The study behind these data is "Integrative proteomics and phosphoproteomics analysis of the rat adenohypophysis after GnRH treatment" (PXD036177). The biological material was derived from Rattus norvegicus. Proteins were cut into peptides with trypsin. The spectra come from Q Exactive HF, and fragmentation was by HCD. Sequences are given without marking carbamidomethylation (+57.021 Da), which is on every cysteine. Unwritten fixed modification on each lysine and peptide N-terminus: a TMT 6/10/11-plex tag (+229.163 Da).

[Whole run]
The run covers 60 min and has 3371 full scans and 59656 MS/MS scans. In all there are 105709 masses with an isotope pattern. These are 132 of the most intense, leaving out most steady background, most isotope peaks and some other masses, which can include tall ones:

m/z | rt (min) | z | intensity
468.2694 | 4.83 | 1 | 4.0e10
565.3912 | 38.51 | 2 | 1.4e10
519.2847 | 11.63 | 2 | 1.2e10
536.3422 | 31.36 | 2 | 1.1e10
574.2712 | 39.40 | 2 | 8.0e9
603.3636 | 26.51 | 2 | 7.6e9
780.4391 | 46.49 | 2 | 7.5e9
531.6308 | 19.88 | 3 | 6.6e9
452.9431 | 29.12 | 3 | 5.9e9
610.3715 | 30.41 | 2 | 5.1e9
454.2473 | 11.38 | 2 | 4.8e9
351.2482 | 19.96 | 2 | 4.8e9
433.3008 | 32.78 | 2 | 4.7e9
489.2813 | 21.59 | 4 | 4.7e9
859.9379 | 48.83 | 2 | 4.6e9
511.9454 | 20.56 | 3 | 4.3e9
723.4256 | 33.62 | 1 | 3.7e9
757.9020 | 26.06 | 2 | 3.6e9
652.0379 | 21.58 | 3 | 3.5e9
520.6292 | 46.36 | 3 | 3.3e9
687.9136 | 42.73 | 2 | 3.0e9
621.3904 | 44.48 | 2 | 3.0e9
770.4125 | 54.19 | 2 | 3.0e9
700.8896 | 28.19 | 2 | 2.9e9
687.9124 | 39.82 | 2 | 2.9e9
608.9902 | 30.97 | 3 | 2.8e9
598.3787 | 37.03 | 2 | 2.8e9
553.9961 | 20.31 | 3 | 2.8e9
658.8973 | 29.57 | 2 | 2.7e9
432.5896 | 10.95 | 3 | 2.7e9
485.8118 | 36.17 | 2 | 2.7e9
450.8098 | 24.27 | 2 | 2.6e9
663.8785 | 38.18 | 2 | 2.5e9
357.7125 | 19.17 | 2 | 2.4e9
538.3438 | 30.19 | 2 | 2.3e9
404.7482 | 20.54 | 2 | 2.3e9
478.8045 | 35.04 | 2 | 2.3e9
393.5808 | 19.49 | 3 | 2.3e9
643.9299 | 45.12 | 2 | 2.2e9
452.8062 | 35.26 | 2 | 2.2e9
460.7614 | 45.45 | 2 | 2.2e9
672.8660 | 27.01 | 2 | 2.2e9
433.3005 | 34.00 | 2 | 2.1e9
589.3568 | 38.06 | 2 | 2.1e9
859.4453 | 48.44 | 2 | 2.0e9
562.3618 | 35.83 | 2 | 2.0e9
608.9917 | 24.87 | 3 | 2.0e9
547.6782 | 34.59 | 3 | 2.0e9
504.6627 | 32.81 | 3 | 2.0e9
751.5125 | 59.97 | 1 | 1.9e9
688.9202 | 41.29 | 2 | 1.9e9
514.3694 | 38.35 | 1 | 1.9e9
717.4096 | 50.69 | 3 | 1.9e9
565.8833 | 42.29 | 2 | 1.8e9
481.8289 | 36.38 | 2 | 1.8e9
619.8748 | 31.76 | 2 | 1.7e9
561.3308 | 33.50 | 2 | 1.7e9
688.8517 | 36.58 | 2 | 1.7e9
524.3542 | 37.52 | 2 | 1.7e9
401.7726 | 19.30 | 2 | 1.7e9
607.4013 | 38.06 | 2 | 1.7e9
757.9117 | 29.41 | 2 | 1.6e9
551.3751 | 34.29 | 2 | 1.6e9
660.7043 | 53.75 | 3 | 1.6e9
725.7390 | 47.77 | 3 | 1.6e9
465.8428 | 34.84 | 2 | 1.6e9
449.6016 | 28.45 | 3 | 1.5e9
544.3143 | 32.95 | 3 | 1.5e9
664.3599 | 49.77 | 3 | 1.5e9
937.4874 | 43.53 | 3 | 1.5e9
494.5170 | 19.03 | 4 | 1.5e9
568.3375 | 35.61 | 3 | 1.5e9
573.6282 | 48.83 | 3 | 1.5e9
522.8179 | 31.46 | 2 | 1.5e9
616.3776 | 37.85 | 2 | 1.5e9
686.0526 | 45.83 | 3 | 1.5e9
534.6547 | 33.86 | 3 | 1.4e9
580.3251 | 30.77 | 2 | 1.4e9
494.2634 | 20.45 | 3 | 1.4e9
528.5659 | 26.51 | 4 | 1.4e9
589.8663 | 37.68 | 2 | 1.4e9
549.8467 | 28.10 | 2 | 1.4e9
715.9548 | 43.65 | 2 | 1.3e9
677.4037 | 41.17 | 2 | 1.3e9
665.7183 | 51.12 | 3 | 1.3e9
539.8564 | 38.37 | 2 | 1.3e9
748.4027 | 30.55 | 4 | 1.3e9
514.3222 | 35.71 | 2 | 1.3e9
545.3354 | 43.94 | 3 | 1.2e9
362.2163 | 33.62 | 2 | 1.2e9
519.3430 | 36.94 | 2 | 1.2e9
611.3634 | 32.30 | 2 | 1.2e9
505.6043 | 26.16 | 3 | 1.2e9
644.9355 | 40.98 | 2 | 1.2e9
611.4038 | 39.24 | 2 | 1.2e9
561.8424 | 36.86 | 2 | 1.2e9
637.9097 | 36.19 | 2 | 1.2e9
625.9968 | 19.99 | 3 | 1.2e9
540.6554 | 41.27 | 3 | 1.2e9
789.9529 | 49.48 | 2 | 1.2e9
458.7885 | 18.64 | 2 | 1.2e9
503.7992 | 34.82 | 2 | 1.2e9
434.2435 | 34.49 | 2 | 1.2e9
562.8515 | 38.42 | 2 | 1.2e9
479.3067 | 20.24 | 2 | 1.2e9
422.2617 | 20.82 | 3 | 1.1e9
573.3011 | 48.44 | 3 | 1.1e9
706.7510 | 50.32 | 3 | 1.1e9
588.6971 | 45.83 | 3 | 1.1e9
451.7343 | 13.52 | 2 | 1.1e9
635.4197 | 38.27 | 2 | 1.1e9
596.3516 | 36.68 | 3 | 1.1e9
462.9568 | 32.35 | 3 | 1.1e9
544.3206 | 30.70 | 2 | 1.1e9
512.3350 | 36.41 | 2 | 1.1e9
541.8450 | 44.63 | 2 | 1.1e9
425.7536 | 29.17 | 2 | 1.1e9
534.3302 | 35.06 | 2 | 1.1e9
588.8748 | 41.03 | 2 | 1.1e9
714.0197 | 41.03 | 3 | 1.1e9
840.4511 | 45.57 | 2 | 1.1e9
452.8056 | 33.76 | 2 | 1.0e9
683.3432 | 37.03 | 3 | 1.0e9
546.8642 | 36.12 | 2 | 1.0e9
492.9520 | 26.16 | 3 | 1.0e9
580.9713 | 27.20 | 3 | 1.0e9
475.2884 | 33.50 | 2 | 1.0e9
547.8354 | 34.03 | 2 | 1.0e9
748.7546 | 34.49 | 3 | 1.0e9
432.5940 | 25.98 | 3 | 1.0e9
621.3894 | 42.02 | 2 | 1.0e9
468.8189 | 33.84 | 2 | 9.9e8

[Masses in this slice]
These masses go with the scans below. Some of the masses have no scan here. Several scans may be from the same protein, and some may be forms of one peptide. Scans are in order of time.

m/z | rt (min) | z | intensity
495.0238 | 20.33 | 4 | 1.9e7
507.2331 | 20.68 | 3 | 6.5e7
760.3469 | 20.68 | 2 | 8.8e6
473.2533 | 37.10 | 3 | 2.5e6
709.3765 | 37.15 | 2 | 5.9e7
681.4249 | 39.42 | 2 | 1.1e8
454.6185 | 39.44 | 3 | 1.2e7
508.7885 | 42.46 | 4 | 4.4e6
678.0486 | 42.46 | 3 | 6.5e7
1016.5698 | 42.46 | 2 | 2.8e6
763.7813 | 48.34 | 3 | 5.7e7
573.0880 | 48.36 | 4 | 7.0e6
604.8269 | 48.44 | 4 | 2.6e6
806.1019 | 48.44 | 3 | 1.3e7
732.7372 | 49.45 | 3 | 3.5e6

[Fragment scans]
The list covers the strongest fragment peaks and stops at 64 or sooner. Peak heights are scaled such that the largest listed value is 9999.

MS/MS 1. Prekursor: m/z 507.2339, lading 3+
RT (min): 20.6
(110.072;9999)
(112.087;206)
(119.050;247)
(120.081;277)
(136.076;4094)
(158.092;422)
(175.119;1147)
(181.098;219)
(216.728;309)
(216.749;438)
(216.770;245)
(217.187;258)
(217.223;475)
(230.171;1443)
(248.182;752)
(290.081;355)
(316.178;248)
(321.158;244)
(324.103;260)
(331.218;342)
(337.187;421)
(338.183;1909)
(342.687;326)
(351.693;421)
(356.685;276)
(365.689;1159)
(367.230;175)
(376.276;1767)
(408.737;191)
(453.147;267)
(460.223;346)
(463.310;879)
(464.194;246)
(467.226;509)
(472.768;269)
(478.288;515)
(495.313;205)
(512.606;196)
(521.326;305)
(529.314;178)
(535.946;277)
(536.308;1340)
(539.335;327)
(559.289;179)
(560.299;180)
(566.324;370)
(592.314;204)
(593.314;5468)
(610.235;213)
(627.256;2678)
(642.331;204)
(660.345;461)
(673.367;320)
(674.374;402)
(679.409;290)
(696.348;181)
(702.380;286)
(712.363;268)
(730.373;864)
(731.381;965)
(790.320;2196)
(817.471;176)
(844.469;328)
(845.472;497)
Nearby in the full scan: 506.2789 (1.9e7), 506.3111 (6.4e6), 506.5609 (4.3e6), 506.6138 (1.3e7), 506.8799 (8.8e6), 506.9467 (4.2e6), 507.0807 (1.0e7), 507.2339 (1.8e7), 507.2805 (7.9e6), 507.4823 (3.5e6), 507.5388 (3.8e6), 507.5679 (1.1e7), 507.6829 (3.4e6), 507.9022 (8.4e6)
Proposed sequence: TFDHYCEYR - 99%
Protein: Cytoplasmic dynein 1 heavy chain 1 (Dync1h1, P38650)
Peak identities: immonium H at 110.072, b3 at 593.314, immonium Y at 136.076, y4 at 627.256, y5 at 790.320, y2 at 338.183, intact tag at 230.171, b4(2+) at 365.689, y1 at 175.119, b4 at 730.373, b2 at 478.288, y3 at 467.226, y1-NH3 at 158.092, internal-CE at 290.081, b1 at 331.218, a4 at 702.380, immonium F at 120.081, b4-H2O(2+) at 356.685, b4-H2O at 712.363, internal-YCE at 453.147, internal-YC at 324.103, y6(2+) at 464.194, y2-NH3 at 321.158, y4-NH3 at 610.235, immonium R-NH3 at 112.087

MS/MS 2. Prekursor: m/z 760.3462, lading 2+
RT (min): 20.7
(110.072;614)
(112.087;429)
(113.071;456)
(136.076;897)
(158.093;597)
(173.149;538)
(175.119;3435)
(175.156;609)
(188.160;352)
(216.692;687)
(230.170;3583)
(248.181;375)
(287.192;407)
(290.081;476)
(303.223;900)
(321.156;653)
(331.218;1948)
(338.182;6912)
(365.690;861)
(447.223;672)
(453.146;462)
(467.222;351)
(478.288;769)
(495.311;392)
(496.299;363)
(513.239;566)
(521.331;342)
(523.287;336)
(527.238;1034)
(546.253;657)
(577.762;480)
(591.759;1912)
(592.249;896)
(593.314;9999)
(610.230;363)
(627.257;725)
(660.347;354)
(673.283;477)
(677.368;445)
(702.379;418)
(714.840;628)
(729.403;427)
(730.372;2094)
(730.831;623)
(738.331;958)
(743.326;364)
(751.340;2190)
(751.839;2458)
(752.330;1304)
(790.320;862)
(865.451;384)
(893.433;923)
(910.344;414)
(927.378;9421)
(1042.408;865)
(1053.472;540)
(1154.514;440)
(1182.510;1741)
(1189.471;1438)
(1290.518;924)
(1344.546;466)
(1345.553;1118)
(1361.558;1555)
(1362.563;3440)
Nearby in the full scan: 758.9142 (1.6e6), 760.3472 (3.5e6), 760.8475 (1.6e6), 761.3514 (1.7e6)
Same neutral mass as scan 1, in a different charge state and at about the same time. Recurring here: scan 1's b3, b4, b4(2+), y1, y2, y3, y4 and y5.
Proposed sequence: TFDHYCEYR - 99%
Protein: Cytoplasmic dynein 1 heavy chain 1 (Dync1h1, P38650)
Peak identities: b3 at 593.314, y6 at 927.378, y2 at 338.182, intact tag at 230.170, y1 at 175.119, parent-NH3(2+) at 751.839, parent-H2O(2+) at 751.340, b4 at 730.372, b1 at 331.218, b7(2+) at 591.759, b7 at 1182.510, y8 at 1189.471, b6(2+) at 527.238, b5 at 893.433, a1 at 303.223, immonium Y at 136.076, y7 at 1042.408, y5 at 790.320, b4(2+) at 365.690, b2 at 478.288, y4 at 627.257, b5(2+) at 447.223, y2-NH3 at 321.156, immonium H at 110.072, y1-NH3 at 158.093, b6 at 1053.472, internal-CE at 290.081, internal-YCE at 453.146, a7 at 1154.514, immonium R-NH3 at 112.087, a4 at 702.379, y6-NH3 at 910.344, y4-NH3 at 610.230, y3 at 467.222

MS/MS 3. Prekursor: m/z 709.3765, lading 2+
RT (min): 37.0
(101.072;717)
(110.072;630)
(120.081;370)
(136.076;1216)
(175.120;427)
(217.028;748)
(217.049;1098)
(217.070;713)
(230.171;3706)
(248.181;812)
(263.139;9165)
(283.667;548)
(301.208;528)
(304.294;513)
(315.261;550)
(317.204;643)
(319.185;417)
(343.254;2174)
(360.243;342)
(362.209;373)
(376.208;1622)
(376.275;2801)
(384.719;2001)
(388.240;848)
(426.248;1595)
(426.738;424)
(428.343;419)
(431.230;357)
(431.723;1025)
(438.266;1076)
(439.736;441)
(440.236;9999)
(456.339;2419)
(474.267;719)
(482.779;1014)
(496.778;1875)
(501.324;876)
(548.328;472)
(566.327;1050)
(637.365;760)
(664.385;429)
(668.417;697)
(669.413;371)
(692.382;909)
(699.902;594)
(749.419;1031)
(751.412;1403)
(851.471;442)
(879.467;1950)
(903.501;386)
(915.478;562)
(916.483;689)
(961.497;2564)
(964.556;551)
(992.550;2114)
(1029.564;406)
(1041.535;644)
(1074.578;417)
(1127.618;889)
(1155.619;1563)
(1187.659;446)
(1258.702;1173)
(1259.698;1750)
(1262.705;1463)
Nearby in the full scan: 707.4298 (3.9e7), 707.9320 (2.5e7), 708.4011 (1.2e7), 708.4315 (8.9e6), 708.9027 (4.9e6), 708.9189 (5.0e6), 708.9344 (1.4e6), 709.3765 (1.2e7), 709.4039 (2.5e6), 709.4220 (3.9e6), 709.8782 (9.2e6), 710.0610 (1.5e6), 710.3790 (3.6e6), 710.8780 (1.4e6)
Proposed sequence: AHQANQLYPF - 99%
Protein: Cytoplasmic dynein 1 heavy chain 1 (Dync1h1, P38650)
Peak identities: b6(2+) at 440.236, y2 at 263.139, intact tag at 230.171, b7 at 992.550, b6 at 879.467, b7(2+) at 496.778, b5(2+) at 376.208, b8 at 1155.619, b5 at 751.412, immonium Y at 136.076, b2 at 438.266, b3 at 566.327, b6-NH3(2+) at 431.723, a8 at 1127.618, b4 at 637.365, immonium Q at 101.072, immonium H at 110.072, a7 at 964.556, b1 at 301.208, a6 at 851.471, immonium F at 120.081, b6-H2O(2+) at 431.230

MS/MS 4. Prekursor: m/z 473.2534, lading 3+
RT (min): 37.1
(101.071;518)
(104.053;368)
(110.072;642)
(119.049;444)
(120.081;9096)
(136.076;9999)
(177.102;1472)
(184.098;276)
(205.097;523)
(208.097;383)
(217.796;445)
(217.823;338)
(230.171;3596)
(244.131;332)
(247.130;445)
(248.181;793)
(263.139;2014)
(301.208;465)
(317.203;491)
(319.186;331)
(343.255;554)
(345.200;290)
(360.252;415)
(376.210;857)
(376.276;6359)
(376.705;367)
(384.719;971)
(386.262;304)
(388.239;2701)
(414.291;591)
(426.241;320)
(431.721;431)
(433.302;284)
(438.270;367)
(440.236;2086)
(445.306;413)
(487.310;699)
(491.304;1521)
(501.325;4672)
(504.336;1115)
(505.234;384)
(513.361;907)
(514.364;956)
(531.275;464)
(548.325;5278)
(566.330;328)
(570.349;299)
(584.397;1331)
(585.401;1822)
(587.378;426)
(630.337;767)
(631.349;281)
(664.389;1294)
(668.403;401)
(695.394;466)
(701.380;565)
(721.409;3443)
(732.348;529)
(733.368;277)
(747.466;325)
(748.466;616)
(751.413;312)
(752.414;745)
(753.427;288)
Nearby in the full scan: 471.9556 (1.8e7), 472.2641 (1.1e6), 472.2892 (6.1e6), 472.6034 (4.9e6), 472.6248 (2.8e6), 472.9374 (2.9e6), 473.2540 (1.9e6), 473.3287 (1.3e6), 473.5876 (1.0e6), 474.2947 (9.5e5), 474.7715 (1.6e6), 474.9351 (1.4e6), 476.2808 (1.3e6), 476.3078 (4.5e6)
The same neutral mass as scan 3, at another charge and at about the same time. The peaks in common include that scan's b1, b2, b3, b5, b5(2+), b6(2+) and y2.
Proposed sequence: AHQANQLYPF - 98%
Protein: Cytoplasmic dynein 1 heavy chain 1 (Dync1h1, P38650)
Peak identities: immonium Y at 136.076, immonium F at 120.081, b3-H2O at 548.325, intact tag at 230.171, b6(2+) at 440.236, y2 at 263.139, b5(2+) at 376.210, immonium H at 110.072, immonium Q at 101.071, b1 at 301.208, b6-NH3(2+) at 431.721, b2 at 438.270, b4(2+) at 319.186, b3 at 566.330, b5 at 751.413

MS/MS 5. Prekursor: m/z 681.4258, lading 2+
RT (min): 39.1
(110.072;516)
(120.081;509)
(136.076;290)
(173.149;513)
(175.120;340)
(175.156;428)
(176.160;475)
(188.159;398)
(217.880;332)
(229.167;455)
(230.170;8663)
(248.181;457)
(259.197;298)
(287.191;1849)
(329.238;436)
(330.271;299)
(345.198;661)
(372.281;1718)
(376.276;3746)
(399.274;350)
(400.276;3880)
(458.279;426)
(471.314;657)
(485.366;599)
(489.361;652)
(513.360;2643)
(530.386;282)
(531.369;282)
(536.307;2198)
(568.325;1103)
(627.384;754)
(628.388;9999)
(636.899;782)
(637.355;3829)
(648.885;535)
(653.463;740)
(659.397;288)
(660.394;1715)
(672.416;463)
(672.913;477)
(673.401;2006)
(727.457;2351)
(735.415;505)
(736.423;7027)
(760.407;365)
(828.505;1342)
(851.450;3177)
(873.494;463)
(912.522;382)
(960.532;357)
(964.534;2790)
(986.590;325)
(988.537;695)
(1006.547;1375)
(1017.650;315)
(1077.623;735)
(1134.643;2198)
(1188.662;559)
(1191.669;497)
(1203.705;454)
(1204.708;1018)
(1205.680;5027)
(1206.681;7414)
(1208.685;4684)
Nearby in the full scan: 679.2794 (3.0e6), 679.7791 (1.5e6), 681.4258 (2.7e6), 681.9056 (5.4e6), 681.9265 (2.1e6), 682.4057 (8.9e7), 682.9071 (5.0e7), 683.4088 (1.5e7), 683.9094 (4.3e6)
Proposed sequence: DLSSQLLK - 90%
Protein: Cytoplasmic dynein 1 heavy chain 1 (Dync1h1, P38650)
Peak identities: intact tag at 230.170, y1 at 376.276, b1 at 345.198, y2 at 489.361, parent-NH3(2+) at 672.913, b6 at 873.494, parent-H2O(2+) at 672.416, b2 at 458.279, b5 at 760.407, y7 at 1017.650
Apparently also in the isolation window: GLLDVTCK, 2+, precursor 682.40. Ions: b2 at 400.276, b3 at 513.360, y2 at 536.307, b4 at 628.388, y3 at 637.355, b5 at 727.457, y4 at 736.423, b6 at 828.505, y5 at 851.450, y6 at 964.534, b7 at 988.537, y7 at 1077.623

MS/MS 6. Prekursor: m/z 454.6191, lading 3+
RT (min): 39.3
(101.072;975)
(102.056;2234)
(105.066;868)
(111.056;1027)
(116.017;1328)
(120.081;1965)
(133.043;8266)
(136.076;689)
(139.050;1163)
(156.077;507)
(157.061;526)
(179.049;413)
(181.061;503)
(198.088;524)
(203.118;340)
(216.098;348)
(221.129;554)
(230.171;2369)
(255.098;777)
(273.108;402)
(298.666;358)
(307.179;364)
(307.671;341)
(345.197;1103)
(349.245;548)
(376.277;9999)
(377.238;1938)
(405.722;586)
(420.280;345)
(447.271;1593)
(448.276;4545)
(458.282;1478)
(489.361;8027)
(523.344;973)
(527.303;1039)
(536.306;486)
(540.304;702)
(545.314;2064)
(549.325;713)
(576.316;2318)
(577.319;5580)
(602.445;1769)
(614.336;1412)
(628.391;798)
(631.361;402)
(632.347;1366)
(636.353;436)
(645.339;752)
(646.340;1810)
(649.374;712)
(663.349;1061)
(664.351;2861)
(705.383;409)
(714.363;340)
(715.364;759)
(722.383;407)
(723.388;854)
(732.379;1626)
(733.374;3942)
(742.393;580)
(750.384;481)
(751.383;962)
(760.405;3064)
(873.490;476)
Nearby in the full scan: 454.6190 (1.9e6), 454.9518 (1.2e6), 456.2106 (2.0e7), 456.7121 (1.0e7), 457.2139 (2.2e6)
Same neutral mass as scan 5, at another charge and at about the same time. The peaks in common include that scan's b1, b2, b5, b6, y1 and y2.
Proposed sequence: DLSSQLLK - 99%
Protein: Cytoplasmic dynein 1 heavy chain 1 (Dync1h1, P38650)
Peak identities: y1 at 376.277, y2 at 489.361, b5 at 760.405, intact tag at 230.171, b3 at 545.314, y3 at 602.445, b2 at 458.282, b4-H2O at 614.336, b4 at 632.347, b1 at 345.197, b3-H2O at 527.303, immonium Q at 101.072, b5-H2O at 742.393, b6 at 873.490

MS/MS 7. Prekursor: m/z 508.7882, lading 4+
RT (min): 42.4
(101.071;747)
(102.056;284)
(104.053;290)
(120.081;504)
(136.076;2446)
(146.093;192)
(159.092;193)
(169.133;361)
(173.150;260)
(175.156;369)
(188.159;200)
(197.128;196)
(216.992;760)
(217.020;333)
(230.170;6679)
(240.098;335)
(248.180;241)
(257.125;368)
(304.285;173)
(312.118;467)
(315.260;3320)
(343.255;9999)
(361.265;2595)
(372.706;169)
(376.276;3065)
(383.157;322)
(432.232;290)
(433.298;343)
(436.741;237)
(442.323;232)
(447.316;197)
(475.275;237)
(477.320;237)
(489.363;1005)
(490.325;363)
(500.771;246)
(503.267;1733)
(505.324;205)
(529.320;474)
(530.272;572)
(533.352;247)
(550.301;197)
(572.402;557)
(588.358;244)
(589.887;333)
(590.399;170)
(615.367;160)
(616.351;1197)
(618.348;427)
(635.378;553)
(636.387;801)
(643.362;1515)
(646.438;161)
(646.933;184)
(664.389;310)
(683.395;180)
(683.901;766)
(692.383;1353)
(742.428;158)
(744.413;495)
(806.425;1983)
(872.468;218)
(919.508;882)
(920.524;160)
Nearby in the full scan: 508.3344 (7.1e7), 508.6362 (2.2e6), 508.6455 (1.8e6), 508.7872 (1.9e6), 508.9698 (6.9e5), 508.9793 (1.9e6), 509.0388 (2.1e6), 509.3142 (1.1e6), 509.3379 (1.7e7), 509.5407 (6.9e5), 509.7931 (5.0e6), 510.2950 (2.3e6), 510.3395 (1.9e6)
Proposed sequence: DSAIQQQVANLQMK - 99%
Protein: Cytoplasmic dynein 1 heavy chain 1 (Dync1h1, P38650)
Peak identities: intact tag at 230.170, y1 at 376.276, b3 at 503.267, b4 at 616.351, immonium Q at 101.071, y3 at 635.378, b5 at 744.413, y3-NH3 at 618.348, b2 at 432.232, immonium M at 104.053, a4 at 588.358, a3 at 475.275, b6 at 872.468

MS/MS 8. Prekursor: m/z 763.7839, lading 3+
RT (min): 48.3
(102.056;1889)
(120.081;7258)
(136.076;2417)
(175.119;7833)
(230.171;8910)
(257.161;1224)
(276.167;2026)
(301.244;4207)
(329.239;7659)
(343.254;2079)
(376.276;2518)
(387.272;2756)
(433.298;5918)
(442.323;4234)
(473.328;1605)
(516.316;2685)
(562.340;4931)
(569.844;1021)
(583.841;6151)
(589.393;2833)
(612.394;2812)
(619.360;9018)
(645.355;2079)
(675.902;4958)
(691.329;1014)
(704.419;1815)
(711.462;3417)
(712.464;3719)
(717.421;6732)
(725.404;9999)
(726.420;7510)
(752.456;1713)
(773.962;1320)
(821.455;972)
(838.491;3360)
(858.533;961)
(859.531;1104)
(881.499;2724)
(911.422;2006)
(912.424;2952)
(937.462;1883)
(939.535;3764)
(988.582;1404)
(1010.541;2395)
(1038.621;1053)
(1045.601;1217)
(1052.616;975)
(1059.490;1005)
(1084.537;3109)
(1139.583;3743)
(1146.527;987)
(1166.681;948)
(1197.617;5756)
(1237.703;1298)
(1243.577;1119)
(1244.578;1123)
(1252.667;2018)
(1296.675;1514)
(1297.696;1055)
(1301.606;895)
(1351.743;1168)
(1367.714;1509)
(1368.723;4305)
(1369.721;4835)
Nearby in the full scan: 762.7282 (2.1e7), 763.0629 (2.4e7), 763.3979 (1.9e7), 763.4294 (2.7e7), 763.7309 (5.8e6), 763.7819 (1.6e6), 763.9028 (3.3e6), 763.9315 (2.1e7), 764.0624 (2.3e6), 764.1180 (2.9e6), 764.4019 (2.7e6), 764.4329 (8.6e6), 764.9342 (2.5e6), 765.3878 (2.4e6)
Proposed sequence: LRPEEALQALTIYEGK - 99%
Protein: Cytoplasmic dynein 1 heavy chain 1 (Dync1h1, P38650)
Peak identities: y4 at 725.404, b9(2+) at 619.360, intact tag at 230.171, b11(2+) at 726.420, b11-H2O(2+) at 717.421, b8(2+) at 583.841, y2 at 433.298, b10(2+) at 675.902, y3 at 562.340, y6 at 939.535, y5 at 838.491, y1 at 376.276, immonium Y at 136.076, b1 at 343.254, immonium E at 102.056, b12-H2O(2+) at 773.962, b9 at 1237.703, b7 at 1038.621, y7 at 1052.616, y5-NH3 at 821.455, b8 at 1166.681

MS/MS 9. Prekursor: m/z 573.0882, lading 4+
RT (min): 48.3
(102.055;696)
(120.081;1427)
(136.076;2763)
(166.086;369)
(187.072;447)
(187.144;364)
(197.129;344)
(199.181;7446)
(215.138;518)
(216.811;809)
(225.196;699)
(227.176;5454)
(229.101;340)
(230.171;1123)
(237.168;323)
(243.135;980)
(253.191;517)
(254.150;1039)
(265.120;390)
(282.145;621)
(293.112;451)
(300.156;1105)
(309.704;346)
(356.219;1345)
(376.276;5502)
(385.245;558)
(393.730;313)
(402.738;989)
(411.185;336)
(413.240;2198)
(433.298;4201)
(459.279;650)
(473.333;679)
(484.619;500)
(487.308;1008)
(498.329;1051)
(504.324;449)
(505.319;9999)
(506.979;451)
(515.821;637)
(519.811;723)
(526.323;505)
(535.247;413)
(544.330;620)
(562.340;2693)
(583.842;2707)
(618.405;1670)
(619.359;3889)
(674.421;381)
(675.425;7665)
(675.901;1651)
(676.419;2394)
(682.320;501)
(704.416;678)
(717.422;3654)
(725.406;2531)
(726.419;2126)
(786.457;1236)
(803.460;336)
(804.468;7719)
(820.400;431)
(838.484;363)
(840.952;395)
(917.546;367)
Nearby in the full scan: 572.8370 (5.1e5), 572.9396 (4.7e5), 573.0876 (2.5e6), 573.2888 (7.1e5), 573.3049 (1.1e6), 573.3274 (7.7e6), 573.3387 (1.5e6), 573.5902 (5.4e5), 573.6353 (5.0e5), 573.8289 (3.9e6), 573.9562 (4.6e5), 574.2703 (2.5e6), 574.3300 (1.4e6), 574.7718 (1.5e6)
Same neutral mass as scan 8, at another charge and at about the same time. Shared peaks include scan 8's b9(2+), b10(2+), b11(2+), y1, y2, y3, y4 and y5.
Proposed sequence: LRPEEALQALTIYEGK - 99%
Protein: Cytoplasmic dynein 1 heavy chain 1 (Dync1h1, P38650)
Peak identities: y1 at 376.276, y2 at 433.298, b9(2+) at 619.359, b11-H2O(2+) at 717.422, immonium Y at 136.076, b8(2+) at 583.842, y3 at 562.340, y4 at 725.406, b11(2+) at 726.419, b10(2+) at 675.901, intact tag at 230.171, b7(2+) at 519.811, immonium E at 102.055, y3-H2O at 544.330, y5 at 838.484

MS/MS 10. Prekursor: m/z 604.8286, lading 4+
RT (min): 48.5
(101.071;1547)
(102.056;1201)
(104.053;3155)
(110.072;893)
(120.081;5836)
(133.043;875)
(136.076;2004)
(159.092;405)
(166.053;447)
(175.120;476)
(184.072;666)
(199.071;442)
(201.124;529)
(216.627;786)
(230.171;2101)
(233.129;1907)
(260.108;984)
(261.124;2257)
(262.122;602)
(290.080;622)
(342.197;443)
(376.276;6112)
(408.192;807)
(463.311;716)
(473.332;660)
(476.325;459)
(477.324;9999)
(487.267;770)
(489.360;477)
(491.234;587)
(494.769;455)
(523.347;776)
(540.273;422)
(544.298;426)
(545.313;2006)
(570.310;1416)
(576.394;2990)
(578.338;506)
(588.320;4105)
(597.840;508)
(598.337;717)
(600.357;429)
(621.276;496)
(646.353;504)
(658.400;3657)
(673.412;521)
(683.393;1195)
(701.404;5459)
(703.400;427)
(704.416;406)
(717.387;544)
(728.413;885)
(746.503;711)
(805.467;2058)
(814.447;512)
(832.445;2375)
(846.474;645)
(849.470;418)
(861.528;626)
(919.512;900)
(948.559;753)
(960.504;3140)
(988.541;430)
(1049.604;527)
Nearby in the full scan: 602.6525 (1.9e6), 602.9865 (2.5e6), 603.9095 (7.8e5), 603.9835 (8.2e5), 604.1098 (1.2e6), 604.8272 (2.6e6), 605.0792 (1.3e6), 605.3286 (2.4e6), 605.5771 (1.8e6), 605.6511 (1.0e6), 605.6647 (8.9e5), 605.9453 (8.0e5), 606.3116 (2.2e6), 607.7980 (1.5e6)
Proposed sequence: DAATIMQPYFTSN[Deamidated]GLVTK - 98%
Protein: Cytoplasmic dynein 1 heavy chain 1 (Dync1h1, P38650)
Peak identities: y2 at 477.324, y1 at 376.276, immonium F at 120.081, b5 at 701.404, b4 at 588.320, immonium M at 104.053, b7 at 960.504, y3 at 576.394, b6 at 832.445, internal-PY at 261.124, intact tag at 230.171, immonium Y at 136.076, internal-PY-CO at 233.129, immonium Q at 101.071, b4-H2O at 570.310, b5-H2O at 683.393, internal-MQ at 260.108, internal-PYF at 408.192, b3 at 487.267, y7 at 948.559, y5 at 746.503, y6 at 861.528, internal-VT at 201.124, y8 at 1049.604, a5 at 673.412

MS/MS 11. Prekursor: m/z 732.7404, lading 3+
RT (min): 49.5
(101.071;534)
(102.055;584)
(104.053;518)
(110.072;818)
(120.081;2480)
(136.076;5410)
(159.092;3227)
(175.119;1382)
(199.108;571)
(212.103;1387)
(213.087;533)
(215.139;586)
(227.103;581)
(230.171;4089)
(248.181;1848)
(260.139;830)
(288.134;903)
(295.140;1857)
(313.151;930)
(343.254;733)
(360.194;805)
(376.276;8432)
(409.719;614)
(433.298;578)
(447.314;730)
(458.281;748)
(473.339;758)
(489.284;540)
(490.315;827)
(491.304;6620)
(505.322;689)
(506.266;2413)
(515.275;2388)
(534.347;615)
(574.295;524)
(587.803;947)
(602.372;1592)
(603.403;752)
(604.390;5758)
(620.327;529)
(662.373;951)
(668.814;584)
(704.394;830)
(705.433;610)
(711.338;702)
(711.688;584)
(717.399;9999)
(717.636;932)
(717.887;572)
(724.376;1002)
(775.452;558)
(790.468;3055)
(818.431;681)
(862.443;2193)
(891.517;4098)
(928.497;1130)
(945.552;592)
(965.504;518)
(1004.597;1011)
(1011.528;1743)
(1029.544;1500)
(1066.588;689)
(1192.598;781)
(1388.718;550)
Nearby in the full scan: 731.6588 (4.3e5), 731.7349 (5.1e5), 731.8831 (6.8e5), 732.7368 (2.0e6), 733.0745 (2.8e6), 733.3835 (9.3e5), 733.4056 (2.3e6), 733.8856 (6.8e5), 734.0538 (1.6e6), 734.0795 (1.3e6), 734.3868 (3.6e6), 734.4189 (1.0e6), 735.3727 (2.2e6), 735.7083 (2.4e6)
Proposed sequence: ATSIDPNTYITWIDK - 99%
Protein: Cytoplasmic dynein 1 heavy chain 1 (Dync1h1, P38650)
Peak identities: b5 at 717.399, y1 at 376.276, y2 at 491.304, y3 at 604.390, immonium Y at 136.076, y5 at 891.517, intact tag at 230.171, immonium W at 159.092, y4 at 790.468, internal-PNT-H2O at 295.140, b8-H2O at 1011.528, b4 at 602.372, b8 at 1029.544, internal-PN at 212.103, b7 at 928.497, y6 at 1004.597, internal-PNT at 313.151, internal-TW at 288.134, internal-TW-CO at 260.139, b9 at 1192.598, internal-IT at 215.139, b11-H2O at 1388.718, b3 at 489.284, internal-DP at 213.087

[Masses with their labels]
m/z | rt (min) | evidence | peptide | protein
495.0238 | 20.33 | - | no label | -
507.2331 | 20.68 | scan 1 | TFDHYCEYR | Dync1h1
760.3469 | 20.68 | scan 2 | TFDHYCEYR | Dync1h1
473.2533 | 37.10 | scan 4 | AHQANQLYPF | Dync1h1
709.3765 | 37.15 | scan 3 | AHQANQLYPF | Dync1h1
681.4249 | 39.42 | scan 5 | DLSSQLLK | Dync1h1
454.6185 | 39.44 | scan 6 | DLSSQLLK | Dync1h1
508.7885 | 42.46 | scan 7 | DSAIQQQVANLQMK | Dync1h1
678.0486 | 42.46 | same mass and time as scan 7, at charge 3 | DSAIQQQVANLQMK | Dync1h1
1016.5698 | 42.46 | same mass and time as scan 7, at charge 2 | DSAIQQQVANLQMK | Dync1h1
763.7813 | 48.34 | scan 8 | LRPEEALQALTIYEGK | Dync1h1
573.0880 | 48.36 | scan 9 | LRPEEALQALTIYEGK | Dync1h1
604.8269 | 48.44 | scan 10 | DAATIMQPYFTSN[Deamidated]GLVTK | Dync1h1
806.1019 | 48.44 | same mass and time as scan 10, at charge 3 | DAATIMQPYFTSN[Deamidated]GLVTK | Dync1h1
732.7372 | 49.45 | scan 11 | ATSIDPNTYITWIDK | Dync1h1

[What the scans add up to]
- Scans 1, 2, 3, 4, 5, 6, 7, 8, 9, 10 and 11: 7 peptides of Cytoplasmic dynein 1 heavy chain 1 (Dync1h1, P38650). These scans cover residues 385-392, 766-775, 1227-1240, 1269-1284, 1728-1742, 2416-2433 and 2632-2640 of its 4644 residues.